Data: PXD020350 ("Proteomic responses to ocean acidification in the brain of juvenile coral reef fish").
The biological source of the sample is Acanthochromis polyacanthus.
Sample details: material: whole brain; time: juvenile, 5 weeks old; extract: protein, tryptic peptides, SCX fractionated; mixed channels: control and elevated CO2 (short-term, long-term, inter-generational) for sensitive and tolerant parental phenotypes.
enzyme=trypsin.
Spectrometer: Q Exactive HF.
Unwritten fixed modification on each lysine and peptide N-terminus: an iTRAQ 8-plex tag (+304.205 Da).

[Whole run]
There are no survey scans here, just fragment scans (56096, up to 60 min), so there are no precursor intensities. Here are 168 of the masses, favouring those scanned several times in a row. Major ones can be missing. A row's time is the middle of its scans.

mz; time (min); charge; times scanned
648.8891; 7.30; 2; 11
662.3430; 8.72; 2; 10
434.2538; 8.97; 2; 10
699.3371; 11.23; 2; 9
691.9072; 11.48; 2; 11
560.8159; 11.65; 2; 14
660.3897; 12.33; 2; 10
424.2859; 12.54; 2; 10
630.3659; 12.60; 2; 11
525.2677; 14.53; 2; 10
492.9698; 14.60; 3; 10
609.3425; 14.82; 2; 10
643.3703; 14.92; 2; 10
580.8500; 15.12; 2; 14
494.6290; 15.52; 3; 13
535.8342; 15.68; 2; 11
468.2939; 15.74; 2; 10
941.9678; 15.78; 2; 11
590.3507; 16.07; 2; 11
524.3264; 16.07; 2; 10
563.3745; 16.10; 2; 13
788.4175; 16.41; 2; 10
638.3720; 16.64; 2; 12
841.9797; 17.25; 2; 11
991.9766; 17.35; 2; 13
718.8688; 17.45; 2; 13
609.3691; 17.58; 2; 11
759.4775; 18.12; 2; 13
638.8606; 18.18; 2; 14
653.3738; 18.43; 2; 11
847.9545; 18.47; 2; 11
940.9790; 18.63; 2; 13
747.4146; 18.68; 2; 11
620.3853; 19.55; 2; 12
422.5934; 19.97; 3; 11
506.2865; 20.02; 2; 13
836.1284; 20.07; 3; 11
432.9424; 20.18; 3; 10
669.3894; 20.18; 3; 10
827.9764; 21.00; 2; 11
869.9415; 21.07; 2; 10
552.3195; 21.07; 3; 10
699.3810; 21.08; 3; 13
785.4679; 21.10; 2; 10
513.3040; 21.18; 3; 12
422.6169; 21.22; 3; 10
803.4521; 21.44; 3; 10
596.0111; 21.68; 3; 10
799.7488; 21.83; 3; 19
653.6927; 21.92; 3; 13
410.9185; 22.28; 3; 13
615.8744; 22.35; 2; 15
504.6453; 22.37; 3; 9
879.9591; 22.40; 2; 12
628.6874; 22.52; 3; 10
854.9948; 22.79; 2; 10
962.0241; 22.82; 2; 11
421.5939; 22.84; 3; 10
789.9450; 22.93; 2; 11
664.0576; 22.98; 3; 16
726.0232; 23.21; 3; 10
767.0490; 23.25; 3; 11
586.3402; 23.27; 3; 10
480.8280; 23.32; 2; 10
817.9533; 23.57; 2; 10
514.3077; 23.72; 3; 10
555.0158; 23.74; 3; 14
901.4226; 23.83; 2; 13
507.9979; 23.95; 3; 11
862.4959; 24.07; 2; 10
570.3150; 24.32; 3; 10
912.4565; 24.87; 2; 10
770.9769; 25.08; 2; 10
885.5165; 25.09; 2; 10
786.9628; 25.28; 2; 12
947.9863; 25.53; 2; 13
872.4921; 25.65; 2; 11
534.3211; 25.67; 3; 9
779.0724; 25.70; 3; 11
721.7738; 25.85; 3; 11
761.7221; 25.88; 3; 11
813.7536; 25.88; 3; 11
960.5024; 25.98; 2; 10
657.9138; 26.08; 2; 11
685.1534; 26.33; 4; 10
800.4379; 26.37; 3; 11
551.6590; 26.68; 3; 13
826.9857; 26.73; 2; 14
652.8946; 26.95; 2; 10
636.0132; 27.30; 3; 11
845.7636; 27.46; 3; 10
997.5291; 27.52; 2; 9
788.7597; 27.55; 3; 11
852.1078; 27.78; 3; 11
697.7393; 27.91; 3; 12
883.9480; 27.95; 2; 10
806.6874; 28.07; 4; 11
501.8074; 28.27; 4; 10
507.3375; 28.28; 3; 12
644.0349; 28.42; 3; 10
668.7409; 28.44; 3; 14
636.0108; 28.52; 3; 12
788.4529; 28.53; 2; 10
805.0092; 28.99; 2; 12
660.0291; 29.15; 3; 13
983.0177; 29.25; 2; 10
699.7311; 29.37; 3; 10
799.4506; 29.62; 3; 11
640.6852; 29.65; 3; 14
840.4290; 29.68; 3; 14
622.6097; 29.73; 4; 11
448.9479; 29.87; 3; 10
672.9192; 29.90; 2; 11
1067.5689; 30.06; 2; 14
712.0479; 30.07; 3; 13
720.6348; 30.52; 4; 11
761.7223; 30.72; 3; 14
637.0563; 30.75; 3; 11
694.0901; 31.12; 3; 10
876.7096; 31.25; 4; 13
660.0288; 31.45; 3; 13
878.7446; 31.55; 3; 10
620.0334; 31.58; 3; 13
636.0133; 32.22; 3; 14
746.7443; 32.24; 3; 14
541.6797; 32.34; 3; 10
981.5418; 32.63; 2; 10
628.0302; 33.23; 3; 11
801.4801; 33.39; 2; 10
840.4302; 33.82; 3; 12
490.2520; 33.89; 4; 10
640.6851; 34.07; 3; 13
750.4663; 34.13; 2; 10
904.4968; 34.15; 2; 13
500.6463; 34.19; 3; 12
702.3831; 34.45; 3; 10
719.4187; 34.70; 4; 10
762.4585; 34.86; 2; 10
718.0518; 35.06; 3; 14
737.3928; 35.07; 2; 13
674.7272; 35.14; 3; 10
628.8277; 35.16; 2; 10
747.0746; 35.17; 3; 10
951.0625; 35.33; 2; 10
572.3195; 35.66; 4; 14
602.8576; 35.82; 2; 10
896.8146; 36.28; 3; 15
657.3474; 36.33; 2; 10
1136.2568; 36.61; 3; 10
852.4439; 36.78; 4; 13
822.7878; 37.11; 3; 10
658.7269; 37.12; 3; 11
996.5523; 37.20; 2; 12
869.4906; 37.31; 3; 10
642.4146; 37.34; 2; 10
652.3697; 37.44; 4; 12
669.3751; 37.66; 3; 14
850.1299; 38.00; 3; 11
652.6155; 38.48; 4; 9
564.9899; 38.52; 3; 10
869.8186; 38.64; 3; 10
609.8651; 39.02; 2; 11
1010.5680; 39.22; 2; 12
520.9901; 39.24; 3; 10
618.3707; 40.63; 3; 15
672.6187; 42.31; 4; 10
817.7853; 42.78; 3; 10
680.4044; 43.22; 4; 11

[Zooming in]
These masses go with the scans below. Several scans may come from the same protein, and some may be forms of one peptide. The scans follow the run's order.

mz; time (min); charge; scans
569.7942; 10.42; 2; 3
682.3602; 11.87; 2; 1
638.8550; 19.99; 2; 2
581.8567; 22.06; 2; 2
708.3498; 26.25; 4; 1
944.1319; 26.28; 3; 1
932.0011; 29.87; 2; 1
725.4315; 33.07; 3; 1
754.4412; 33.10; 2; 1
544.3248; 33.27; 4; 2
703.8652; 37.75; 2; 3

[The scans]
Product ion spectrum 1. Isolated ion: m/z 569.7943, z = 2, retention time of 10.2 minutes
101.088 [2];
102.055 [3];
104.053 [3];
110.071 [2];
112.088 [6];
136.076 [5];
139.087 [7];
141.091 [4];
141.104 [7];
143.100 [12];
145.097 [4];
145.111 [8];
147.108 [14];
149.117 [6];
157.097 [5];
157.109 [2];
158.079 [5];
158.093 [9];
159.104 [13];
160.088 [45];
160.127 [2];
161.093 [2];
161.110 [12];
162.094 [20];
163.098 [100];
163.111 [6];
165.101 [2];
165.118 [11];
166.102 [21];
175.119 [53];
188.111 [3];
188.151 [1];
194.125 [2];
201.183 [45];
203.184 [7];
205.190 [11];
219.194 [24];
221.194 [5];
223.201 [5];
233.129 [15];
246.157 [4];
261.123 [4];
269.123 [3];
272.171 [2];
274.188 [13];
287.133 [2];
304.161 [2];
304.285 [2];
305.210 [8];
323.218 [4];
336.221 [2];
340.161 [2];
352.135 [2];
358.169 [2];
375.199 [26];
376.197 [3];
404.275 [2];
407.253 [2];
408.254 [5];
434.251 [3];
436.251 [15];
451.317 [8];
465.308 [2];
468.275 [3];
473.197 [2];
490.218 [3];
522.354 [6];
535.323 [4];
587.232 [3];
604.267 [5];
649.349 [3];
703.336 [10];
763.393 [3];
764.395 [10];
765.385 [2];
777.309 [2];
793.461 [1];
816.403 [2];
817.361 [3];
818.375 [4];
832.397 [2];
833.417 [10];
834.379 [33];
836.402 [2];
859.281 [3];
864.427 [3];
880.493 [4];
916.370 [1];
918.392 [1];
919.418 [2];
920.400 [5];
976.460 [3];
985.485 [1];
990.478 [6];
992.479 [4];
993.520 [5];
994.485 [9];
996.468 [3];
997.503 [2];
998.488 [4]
Match: MVNDAER [0.99]
From: Heat shock protein 5 (A0A3Q1F701)
Fragment assignments: 175.12: y1 | 375.20: y3 | 436.25: b1 | 764.40: b4 | 703.34: y6 | 158.09: y1-NH3 | 305.21: cleaved tag | 112.09: imm R-NH3 | 408.25: a1 | 604.27: y5 | 535.32: b2 | 104.05: imm M | 102.06: imm E | 287.13: y2-NH3 | 358.17: y3-NH3 | 473.20: y4-NH3 | 304.16: y2 | 157.11: y1-H2O

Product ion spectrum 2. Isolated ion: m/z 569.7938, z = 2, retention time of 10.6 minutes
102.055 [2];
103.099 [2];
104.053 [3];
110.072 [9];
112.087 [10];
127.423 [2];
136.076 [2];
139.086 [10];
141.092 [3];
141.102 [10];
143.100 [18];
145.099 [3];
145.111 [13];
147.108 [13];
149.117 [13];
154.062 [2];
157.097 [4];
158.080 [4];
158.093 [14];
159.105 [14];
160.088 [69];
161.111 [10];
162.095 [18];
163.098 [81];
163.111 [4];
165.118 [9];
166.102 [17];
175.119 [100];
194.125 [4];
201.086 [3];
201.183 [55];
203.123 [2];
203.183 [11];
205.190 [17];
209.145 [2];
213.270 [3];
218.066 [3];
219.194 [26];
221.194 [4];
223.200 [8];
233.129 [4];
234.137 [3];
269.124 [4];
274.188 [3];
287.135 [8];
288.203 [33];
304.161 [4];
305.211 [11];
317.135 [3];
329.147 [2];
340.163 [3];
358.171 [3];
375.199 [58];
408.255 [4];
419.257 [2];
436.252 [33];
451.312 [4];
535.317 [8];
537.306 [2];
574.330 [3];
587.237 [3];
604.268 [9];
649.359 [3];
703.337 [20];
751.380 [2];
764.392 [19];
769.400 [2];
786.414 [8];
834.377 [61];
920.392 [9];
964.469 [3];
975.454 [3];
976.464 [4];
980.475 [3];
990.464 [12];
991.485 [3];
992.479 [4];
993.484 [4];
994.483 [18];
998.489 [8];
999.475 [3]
The same precursor as scan 1 and at about the same time. The peaks in common include scan 1's b1, b2, b4, y1, y2, y3, y5 and y6.
Match: MVNDAER [0.99]
From: Heat shock protein 5 (A0A3Q1F701)
Fragment assignments: 175.12: y1 | 375.20: y3 | 436.25: b1 | 703.34: y6 | 764.39: b4 | 158.09: y1-NH3 | 305.21: cleaved tag | 112.09: imm R-NH3 | 604.27: y5 | 535.32: b2 | 287.14: y2-NH3 | 304.16: y2 | 408.26: a1 | 649.36: b3 | 964.47: b6 | 358.17: y3-NH3 | 587.24: y5-NH3 | 104.05: imm M | 329.15: int(VND) | 102.06: imm E

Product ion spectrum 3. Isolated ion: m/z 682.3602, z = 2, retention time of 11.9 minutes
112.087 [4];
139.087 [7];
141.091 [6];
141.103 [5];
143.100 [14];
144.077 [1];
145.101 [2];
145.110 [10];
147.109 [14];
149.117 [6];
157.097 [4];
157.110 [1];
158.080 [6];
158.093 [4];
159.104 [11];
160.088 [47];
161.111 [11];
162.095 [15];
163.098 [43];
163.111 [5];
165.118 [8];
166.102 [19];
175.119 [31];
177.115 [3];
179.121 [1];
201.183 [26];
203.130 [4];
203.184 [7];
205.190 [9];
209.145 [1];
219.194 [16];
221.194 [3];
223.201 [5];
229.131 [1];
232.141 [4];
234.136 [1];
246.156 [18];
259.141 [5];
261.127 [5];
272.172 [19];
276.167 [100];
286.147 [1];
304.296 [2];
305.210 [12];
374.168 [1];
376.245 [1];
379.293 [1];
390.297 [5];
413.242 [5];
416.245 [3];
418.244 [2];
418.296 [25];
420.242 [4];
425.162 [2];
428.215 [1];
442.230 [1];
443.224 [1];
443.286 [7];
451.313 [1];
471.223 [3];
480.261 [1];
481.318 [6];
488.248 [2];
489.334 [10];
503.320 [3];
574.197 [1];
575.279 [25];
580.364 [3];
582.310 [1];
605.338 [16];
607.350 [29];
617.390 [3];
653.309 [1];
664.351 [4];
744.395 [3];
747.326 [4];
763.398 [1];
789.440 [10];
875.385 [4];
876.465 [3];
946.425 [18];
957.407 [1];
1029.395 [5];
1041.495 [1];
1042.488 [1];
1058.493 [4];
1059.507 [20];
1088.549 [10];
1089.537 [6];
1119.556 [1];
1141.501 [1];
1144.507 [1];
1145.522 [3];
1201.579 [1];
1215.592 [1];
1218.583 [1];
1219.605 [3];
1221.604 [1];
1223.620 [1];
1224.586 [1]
Match: LAQGDSPDTR [0.99]
From: Potassium voltage-gated channel, Shaw-related subfamily, member 1b (A0A3Q1F335)
Fragment assignments: 276.17: y2 | 175.12: y1 | 575.28: y5 | 418.30: b1 | 946.43: y9 | 489.33: b2 | 789.44: b5 | 1088.55: b8 | 390.30: a1 | 259.14: y2-NH3 | 158.09: y1-NH3 | 875.39: y8 | 747.33: y7 | 112.09: imm R-NH3 | 617.39: b3 | 876.47: b6 | 471.22: y4-NH3 | 488.25: y4 | 157.11: y1-H2O | 374.17: y7++

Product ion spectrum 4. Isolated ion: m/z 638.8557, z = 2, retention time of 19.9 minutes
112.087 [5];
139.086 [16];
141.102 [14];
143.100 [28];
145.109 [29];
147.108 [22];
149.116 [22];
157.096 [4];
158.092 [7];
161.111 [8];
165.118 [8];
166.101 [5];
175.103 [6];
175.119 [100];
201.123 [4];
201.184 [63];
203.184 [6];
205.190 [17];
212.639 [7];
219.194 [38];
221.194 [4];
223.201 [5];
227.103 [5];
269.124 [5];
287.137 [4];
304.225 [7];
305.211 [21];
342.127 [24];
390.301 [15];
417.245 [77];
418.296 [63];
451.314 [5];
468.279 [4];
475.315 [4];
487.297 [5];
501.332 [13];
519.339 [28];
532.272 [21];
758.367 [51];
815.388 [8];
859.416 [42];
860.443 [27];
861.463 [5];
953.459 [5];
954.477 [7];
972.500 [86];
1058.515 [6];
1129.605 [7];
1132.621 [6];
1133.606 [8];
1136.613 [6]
Match: LTPEDIER [0.98]
From: Heat shock protein 5 (A0A3Q1F701)
Fragment assignments: 175.12: y1 | 417.25: y3 | 418.30: b1 | 758.37: y6 | 859.42: y7 | 519.34: b2 | 342.13: int(PED) | 532.27: y4 | 305.21: cleaved tag | 390.30: a1 | 501.33: b2-H2O | 158.09: y1-NH3 | 112.09: imm R-NH3 | 227.10: int(PE) | 287.14: y2-NH3

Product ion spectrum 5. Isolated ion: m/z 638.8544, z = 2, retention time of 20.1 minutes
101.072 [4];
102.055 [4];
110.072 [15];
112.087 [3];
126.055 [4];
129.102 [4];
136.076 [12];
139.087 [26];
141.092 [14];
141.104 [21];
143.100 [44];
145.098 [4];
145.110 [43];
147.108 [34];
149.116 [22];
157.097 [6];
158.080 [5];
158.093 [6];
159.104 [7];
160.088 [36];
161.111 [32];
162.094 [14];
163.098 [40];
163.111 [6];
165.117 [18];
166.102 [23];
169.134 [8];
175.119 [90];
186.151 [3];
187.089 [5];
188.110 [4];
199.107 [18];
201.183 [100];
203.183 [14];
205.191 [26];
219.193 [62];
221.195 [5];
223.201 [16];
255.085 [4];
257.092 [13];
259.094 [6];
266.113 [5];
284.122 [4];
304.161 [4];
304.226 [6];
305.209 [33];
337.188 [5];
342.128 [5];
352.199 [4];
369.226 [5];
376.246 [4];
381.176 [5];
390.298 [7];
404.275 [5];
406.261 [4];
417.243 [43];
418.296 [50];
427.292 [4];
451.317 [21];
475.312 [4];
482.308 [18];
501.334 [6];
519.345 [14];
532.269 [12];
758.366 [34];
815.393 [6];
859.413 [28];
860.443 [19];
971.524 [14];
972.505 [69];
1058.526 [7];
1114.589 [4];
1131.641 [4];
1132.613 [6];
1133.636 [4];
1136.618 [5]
The same precursor as scan 4 and at about the same time. The peaks in common include scan 4's b1, b2, y1, y3, y4, y6 and y7.
Match: LTPEDIER [0.99]
From: Heat shock protein 5 (A0A3Q1F701)
Fragment assignments: 175.12: y1 | 418.30: b1 | 417.24: y3 | 758.37: y6 | 859.41: y7 | 519.35: b2 | 532.27: y4 | 390.30: a1 | 501.33: b2-H2O | 158.09: y1-NH3 | 342.13: int(PED) | 102.06: imm E | 304.16: y2 | 112.09: imm R-NH3

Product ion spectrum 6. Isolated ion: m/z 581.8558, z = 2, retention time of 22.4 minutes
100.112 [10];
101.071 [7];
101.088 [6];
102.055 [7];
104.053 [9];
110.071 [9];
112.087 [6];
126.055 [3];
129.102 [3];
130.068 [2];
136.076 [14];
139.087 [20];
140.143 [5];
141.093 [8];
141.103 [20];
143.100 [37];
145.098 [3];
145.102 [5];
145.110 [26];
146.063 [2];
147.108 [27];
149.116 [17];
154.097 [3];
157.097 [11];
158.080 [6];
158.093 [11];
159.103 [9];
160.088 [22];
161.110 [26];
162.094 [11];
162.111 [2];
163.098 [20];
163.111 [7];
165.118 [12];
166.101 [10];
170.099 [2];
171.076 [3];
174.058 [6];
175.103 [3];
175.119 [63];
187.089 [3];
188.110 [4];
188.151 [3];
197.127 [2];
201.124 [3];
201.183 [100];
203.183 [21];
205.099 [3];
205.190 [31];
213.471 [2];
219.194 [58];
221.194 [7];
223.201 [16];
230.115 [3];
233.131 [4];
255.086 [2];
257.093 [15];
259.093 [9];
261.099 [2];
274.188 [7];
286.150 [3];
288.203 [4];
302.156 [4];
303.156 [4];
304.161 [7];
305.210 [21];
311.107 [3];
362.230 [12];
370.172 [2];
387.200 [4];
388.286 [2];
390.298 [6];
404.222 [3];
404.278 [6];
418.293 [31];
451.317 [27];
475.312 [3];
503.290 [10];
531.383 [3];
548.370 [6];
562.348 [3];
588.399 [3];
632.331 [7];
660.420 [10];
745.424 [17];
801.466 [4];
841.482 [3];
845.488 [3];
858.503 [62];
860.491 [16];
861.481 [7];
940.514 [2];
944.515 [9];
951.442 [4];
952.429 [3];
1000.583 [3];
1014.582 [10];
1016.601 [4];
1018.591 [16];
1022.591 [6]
Match: LLEVTQR [0.70]
From: D-glutamate cyclase (A0A3Q1FUK9), if the peptide is right
Fragment assignments: 175.12: y1 | 418.29: b1 | 305.21: cleaved tag | 745.42: y6 | 158.09: y1-NH3 | 660.42: b3 | 503.29: y4 | 632.33: y5 | 102.06: imm E | 101.07: imm Q | 112.09: imm R-NH3 | 390.30: a1 | 387.20: y3-NH3 | 286.15: y2-NH3 | 404.22: y3 | 531.38: b2

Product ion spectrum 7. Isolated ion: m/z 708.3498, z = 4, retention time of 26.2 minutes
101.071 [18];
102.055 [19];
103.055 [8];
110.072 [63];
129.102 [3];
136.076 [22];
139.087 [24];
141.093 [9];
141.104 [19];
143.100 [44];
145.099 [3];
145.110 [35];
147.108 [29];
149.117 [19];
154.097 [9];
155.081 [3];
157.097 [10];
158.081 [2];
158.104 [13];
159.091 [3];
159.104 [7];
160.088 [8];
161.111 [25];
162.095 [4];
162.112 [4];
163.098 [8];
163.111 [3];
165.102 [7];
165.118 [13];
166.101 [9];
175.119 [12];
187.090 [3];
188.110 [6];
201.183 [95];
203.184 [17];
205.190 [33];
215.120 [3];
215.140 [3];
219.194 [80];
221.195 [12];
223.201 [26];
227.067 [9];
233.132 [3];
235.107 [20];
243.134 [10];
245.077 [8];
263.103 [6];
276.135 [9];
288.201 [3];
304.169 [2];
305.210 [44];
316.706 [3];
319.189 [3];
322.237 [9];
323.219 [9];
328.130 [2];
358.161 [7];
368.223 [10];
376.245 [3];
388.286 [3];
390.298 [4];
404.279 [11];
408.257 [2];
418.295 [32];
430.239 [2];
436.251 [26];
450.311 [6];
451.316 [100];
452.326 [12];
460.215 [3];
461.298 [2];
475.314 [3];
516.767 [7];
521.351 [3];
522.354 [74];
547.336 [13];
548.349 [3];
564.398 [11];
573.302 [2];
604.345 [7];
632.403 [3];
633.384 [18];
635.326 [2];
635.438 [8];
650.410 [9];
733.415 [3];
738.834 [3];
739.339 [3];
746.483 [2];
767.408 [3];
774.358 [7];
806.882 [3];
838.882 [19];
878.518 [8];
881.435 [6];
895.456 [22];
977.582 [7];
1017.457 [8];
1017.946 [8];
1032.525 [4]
Match: IEWM[+15.9949]ESHQDAELEDFQAK [0.99]
From: Heat shock protein 5 (A0A3Q1F701)
Fragment assignments: 451.32: y1 | 522.35: y2 | 110.07: imm H | 305.21: cleaved tag | 418.30: b1 | 838.88: b11++ | 102.06: imm E | 101.07: imm Q | 633.38: y3-NH3 | 547.34: b2 | 650.41: y3 | 1017.46: b14++ | 358.16: int(LED) | 774.36: b10++ | 390.30: a1 | 1032.53: b6-CH4SO | 632.40: y3-H2O | 159.09: imm W | 739.34: b9++ iso1 | 738.83: b9++ | 733.42: b3

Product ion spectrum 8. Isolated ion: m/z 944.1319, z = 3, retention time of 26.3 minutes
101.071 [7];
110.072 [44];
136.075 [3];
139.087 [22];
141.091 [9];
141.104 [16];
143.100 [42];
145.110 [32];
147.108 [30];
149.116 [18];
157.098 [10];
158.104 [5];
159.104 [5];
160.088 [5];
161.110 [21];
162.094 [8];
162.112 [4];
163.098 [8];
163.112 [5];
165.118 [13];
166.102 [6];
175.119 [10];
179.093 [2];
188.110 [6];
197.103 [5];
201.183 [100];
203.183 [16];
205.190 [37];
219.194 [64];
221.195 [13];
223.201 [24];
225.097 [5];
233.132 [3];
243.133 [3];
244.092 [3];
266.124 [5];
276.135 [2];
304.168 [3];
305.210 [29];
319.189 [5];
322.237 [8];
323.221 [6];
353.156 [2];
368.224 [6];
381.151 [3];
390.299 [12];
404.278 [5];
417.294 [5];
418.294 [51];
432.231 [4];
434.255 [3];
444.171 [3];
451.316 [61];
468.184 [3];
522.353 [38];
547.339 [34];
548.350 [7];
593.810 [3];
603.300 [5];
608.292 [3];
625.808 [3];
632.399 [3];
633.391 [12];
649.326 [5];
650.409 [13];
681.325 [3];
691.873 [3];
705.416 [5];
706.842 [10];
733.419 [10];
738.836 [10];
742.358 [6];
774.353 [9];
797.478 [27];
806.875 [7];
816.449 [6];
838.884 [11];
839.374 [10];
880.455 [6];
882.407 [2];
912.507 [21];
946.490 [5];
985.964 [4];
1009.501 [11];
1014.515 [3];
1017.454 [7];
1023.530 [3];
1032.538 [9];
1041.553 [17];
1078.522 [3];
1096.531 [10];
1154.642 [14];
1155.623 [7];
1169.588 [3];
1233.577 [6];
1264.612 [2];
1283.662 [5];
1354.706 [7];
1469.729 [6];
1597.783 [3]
The same neutral mass as scan 7, at another charge and at about the same time. Shared peaks include that scan's b3, b9++, b10++, b11++, b14++, y1, y2 and y3.
Match: IEWM[+15.9949]ESHQDAELEDFQAK [0.99]
From: Heat shock protein 5 (A0A3Q1F701)
Fragment assignments: 451.32: y1 | 418.29: b1 | 110.07: imm H | 522.35: y2 | 547.34: b2 | 305.21: cleaved tag | 797.48: y4 | 912.51: y5 | 1041.55: y6 | 1154.64: y7 | 650.41: y3 | 390.30: a1 | 633.39: y3-NH3 | 1009.50: b5 | 838.88: b11++ | 738.84: b9++ | 1096.53: b6 | 733.42: b3 | 774.35: b10++ | 101.07: imm Q | 1017.45: b14++ | 1354.71: y9 | 1469.73: y10 | 1233.58: b7 | 816.45: b4-CH4SO | 880.46: b4 | 705.42: a3 | 1283.66: y8 | 681.33: b8++ | 1169.59: b7-CH4SO | 444.17: int(QDAE) | 381.15: int(HQD) | 1078.52: b6-H2O | 608.29: b7-H2O++ | 1023.53: y6-H2O | 1597.78: y11 | 468.18: int(SHQD) | 632.40: y3-H2O | 353.16: int(SHQ)

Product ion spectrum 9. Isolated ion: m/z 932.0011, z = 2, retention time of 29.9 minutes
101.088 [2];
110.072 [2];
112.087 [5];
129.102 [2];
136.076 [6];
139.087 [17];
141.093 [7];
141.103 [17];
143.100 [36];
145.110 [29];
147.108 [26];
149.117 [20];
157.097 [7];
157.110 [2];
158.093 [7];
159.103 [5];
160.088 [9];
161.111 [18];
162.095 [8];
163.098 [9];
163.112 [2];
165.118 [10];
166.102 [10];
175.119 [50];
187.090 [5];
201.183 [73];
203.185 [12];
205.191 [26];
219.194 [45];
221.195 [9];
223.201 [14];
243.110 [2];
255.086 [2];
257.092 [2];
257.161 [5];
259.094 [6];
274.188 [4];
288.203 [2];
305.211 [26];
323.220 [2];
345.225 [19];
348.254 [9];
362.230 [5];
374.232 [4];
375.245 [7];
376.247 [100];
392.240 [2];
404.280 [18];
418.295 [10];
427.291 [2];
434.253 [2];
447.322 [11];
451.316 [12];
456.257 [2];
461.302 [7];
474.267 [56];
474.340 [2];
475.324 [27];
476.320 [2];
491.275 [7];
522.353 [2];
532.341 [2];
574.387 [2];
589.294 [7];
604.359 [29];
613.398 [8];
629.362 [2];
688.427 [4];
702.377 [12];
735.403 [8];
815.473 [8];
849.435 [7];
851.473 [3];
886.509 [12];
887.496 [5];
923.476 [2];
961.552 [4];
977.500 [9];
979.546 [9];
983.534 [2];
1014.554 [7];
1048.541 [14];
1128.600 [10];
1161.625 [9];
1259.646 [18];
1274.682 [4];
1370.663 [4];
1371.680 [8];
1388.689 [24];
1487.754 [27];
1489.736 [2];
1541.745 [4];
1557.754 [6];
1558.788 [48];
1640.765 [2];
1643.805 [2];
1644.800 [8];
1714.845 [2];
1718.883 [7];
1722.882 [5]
Match: AVEMNQAIIDEAVR [0.99]
From: D-glutamate cyclase (A0A3Q1FUK9)
Fragment assignments: 376.25: b1 | 474.27: y4 | 175.12: y1 | 604.36: b3 | 475.32: b2 | 1487.75: y13 | 305.21: cleaved tag | 1388.69: y12 | 345.23: y3 | 1259.65: y11 | 1048.54: b7 | 886.51: y8 | 702.38: y6 | 447.32: a2 | 1128.60: y10 | 1161.63: b8 | 348.25: a1 | 977.50: b6 | 1371.68: y12-NH3 | 815.47: y7 | 735.40: b4 | 589.29: y5 | 158.09: y1-NH3 | 1014.55: y9 | 849.44: b5 | 257.16: y2-NH3 | 112.09: imm R-NH3 | 274.19: y2 | 1370.66: y12-H2O | 923.48: prec-NH3++ | 456.26: y4-H2O | 157.11: y1-H2O | 243.11: int(NQ)

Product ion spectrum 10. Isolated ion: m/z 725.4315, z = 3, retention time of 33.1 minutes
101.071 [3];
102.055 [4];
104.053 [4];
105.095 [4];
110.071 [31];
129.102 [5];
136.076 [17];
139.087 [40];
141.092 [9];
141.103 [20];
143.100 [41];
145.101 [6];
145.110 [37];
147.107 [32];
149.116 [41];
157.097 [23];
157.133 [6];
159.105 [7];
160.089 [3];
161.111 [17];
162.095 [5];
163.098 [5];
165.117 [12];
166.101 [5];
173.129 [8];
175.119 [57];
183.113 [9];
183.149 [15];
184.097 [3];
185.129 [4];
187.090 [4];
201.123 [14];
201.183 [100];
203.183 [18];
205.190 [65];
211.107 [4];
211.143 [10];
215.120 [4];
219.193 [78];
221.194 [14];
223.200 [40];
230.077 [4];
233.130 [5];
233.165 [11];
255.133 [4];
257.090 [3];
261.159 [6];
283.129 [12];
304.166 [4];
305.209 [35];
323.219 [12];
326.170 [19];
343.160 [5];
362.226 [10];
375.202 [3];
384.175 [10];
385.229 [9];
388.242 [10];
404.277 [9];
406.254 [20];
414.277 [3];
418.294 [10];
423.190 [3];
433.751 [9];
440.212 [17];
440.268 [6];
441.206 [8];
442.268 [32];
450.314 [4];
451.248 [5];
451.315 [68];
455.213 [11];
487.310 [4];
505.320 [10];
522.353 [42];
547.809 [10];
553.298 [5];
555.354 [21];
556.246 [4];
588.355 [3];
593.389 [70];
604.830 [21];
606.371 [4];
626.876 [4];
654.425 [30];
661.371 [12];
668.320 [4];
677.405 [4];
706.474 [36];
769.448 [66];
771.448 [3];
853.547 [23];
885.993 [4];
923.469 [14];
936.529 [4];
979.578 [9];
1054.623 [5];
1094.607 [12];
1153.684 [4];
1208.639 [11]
Match: HLVDPIDNLFIAAK [0.99]
From: D-glutamate cyclase (A0A3Q1FUK9)
Fragment assignments: 593.39: y3 | 451.32: y1 | 769.45: b4 | 522.35: y2 | 706.47: y4 | 305.21: cleaved tag | 442.27: b1 | 110.07: imm H | 654.43: b3 | 853.55: y5 | 604.83: b8++ | 555.35: b2 | 326.17: int(DPI) | 440.21: int(PIDN) | 661.37: b9++ | 1094.61: b7 | 1208.64: b8 | 505.32: y2-NH3 | 547.81: b7++ | 979.58: b6 | 385.23: b4++ | 433.75: b5++ | 343.16: int(IDN) | 553.30: int(PIDNL) | 414.28: a1 | 375.20: int(NLF)

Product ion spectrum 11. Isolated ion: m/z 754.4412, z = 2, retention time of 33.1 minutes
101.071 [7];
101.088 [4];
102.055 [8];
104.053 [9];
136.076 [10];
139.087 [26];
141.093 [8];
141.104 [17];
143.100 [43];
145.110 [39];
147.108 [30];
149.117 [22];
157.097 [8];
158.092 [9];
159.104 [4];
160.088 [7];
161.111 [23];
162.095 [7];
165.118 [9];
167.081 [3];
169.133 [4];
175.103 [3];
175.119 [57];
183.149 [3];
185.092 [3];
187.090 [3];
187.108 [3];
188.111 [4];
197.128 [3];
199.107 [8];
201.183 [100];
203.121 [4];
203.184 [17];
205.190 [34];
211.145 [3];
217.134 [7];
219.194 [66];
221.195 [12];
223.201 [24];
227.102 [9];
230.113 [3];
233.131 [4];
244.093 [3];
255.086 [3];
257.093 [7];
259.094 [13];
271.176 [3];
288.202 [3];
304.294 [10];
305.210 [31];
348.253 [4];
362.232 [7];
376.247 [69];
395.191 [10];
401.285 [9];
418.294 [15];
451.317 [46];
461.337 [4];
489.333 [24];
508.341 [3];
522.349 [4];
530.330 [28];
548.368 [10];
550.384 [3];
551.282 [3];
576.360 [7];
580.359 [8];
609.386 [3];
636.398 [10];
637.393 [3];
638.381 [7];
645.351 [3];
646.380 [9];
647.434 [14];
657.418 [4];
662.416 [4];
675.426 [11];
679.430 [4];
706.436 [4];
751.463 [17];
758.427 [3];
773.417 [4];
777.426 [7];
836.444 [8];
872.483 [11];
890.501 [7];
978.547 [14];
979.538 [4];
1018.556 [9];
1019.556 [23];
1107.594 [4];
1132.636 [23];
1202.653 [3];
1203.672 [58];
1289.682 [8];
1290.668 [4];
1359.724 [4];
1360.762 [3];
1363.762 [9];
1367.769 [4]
Match: ALFVQDELLR [0.99]
From: D-glutamate cyclase (A0A3Q1FUK9)
Fragment assignments: 376.25: b1 | 1203.67: b8-NH3 | 175.12: y1 | 305.21: cleaved tag | 530.33: y4 | 489.33: b2 | 1132.64: y9 | 1019.56: y8 | 978.55: b6 | 872.48: y7 | 636.40: b3 | 158.09: y1-NH3 | 401.29: y3 | 102.06: imm E | 101.07: imm Q | 773.42: y6 | 1107.59: b7 | 348.25: a1 | 461.34: a2 | 288.20: y2 | 645.35: y5 | 271.18: y2-NH3 | 1202.65: b8-H2O

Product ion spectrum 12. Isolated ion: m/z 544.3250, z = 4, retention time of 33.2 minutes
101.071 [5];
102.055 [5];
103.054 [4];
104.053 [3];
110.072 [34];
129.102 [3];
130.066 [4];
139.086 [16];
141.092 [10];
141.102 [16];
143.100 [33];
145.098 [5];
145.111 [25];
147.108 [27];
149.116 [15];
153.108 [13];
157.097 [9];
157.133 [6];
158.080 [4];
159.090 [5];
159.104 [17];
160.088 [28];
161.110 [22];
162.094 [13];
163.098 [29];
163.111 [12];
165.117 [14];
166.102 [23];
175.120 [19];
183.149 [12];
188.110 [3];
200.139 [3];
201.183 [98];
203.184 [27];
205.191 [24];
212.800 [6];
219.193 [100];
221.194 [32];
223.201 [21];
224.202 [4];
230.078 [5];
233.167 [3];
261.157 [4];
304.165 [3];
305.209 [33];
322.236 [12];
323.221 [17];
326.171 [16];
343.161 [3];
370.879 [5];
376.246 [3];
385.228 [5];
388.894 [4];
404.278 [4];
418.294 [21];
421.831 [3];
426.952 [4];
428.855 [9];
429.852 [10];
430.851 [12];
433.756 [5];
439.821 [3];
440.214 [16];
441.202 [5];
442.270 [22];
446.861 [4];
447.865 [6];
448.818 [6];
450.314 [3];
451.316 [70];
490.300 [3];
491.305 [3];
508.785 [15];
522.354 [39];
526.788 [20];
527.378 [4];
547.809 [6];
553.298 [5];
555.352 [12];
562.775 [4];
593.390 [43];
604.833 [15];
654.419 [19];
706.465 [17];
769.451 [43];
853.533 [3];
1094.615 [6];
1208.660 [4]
Same neutral mass as scan 10, in a different charge state and at about the same time. Recurring here: scan 10's b7++, b8, b8++, y1, y2, y3, y4 and y5.
Match: HLVDPIDNLFIAAK [0.99]
From: D-glutamate cyclase (A0A3Q1FUK9)
Fragment assignments: 451.32: y1 | 769.45: b4 | 593.39: y3 | 522.35: y2 | 110.07: imm H | 305.21: cleaved tag | 442.27: b1 | 654.42: b3 | 706.47: y4 | 440.21: int(PIDN) | 326.17: int(DPI) | 604.83: b8++ | 555.35: b2 | 1094.62: b7 | 547.81: b7++ | 433.76: b5++ | 385.23: b4++ | 553.30: int(PIDNL) | 1208.66: b8 | 343.16: int(IDN) | 490.30: b6++ | 853.53: y5

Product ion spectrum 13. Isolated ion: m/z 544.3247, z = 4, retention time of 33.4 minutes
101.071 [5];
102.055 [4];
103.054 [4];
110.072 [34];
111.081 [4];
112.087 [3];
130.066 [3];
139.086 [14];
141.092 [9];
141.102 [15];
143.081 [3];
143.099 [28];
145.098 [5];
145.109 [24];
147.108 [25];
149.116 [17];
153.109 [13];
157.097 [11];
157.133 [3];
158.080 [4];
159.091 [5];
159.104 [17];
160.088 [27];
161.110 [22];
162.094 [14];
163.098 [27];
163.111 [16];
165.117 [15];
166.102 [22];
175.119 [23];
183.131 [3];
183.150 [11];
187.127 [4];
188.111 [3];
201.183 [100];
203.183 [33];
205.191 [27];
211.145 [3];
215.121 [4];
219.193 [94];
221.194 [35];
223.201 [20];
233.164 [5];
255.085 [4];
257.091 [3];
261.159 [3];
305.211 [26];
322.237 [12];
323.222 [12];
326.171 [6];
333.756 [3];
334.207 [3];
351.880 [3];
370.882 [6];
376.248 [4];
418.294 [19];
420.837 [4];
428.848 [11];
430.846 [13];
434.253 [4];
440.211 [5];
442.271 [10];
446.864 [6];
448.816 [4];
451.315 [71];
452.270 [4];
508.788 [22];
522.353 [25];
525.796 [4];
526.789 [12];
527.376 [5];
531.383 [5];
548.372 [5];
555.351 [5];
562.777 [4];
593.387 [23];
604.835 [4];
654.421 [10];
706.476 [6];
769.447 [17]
Same precursor as scan 12 and at about the same time. Recurring here: scan 12's b2, b3, b4, b8++, y1, y2, y3 and y4.
Match: HLVDPIDNLFIAAK [0.99]
From: D-glutamate cyclase (A0A3Q1FUK9)
Fragment assignments: 451.32: y1 | 110.07: imm H | 305.21: cleaved tag | 522.35: y2 | 593.39: y3 | 769.45: b4 | 654.42: b3 | 442.27: b1 | 706.48: y4 | 555.35: b2 | 604.84: b8++

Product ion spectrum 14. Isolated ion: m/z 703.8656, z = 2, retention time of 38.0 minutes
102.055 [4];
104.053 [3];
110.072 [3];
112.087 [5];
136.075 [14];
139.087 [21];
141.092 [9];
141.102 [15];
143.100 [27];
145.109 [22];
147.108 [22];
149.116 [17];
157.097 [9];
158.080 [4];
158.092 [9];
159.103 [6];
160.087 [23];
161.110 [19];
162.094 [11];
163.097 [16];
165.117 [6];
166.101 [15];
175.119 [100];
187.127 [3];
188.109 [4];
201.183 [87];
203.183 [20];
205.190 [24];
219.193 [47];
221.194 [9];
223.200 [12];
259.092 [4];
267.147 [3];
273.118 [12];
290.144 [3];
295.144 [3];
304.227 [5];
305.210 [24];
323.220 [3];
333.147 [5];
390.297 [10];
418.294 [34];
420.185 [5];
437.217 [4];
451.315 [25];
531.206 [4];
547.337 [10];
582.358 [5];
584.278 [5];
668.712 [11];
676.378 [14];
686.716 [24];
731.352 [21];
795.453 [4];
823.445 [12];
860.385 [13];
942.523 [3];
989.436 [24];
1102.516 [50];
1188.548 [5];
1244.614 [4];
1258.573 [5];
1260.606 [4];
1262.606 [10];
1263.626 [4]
Match: IEEFFFDR [0.99]
From: Potassium voltage-gated channel, Shaw-related subfamily, member 1b (A0A3Q1F335)
Fragment assignments: 175.12: y1 | 418.29: b1 | 305.21: cleaved tag | 989.44: y7 | 731.35: y5 | 676.38: b3 | 860.39: y6 | 273.12: y2-NH3 | 823.45: b4 | 547.34: b2 | 390.30: a1 | 158.09: y1-NH3 | 112.09: imm R-NH3 | 584.28: y4 | 420.19: y3-NH3 | 437.22: y3 | 795.45: a4 | 102.06: imm E | 290.14: y2

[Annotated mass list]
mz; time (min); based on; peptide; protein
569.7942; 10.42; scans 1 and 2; MVNDAER; Heat shock protein 5 (A0A3Q1F701)
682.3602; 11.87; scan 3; LAQGDSPDTR; Potassium voltage-gated channel, Shaw-related subfamily, member 1b (A0A3Q1F335)
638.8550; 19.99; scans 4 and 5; LTPEDIER; Heat shock protein 5 (A0A3Q1F701)
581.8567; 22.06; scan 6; LLEVTQR (uncertain); D-glutamate cyclase (A0A3Q1FUK9), if the peptide is right
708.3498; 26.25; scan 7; IEWM[+15.9949]ESHQDAELEDFQAK; Heat shock protein 5 (A0A3Q1F701)
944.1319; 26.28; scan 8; IEWM[+15.9949]ESHQDAELEDFQAK; Heat shock protein 5 (A0A3Q1F701)
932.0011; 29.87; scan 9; AVEMNQAIIDEAVR; D-glutamate cyclase (A0A3Q1FUK9)
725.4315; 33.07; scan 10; HLVDPIDNLFIAAK; D-glutamate cyclase (A0A3Q1FUK9)
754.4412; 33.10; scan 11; ALFVQDELLR; D-glutamate cyclase (A0A3Q1FUK9)
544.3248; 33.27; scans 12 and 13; HLVDPIDNLFIAAK; D-glutamate cyclase (A0A3Q1FUK9)
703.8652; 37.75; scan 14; IEEFFFDR; Potassium voltage-gated channel, Shaw-related subfamily, member 1b (A0A3Q1F335)

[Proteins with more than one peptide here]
- Scans 1, 2, 4, 5, 7 and 8: 3 peptides of Heat shock protein 5 (A0A3Q1F701). These scans cover residues 212-226 and 281-298 of its 335 residues.
- Scans 3 and 14: 2 peptides of Potassium voltage-gated channel, Shaw-related subfamily, member 1b (A0A3Q1F335). These scans cover residues 52-59 and 153-162 of its 597 residues.
- Scans 9, 10, 11, 12 and 13: 3 peptides of D-glutamate cyclase (A0A3Q1FUK9). These scans cover residues 328-337, 394-407 and 470-483 of its 636 residues. Scan 6 may belong here too.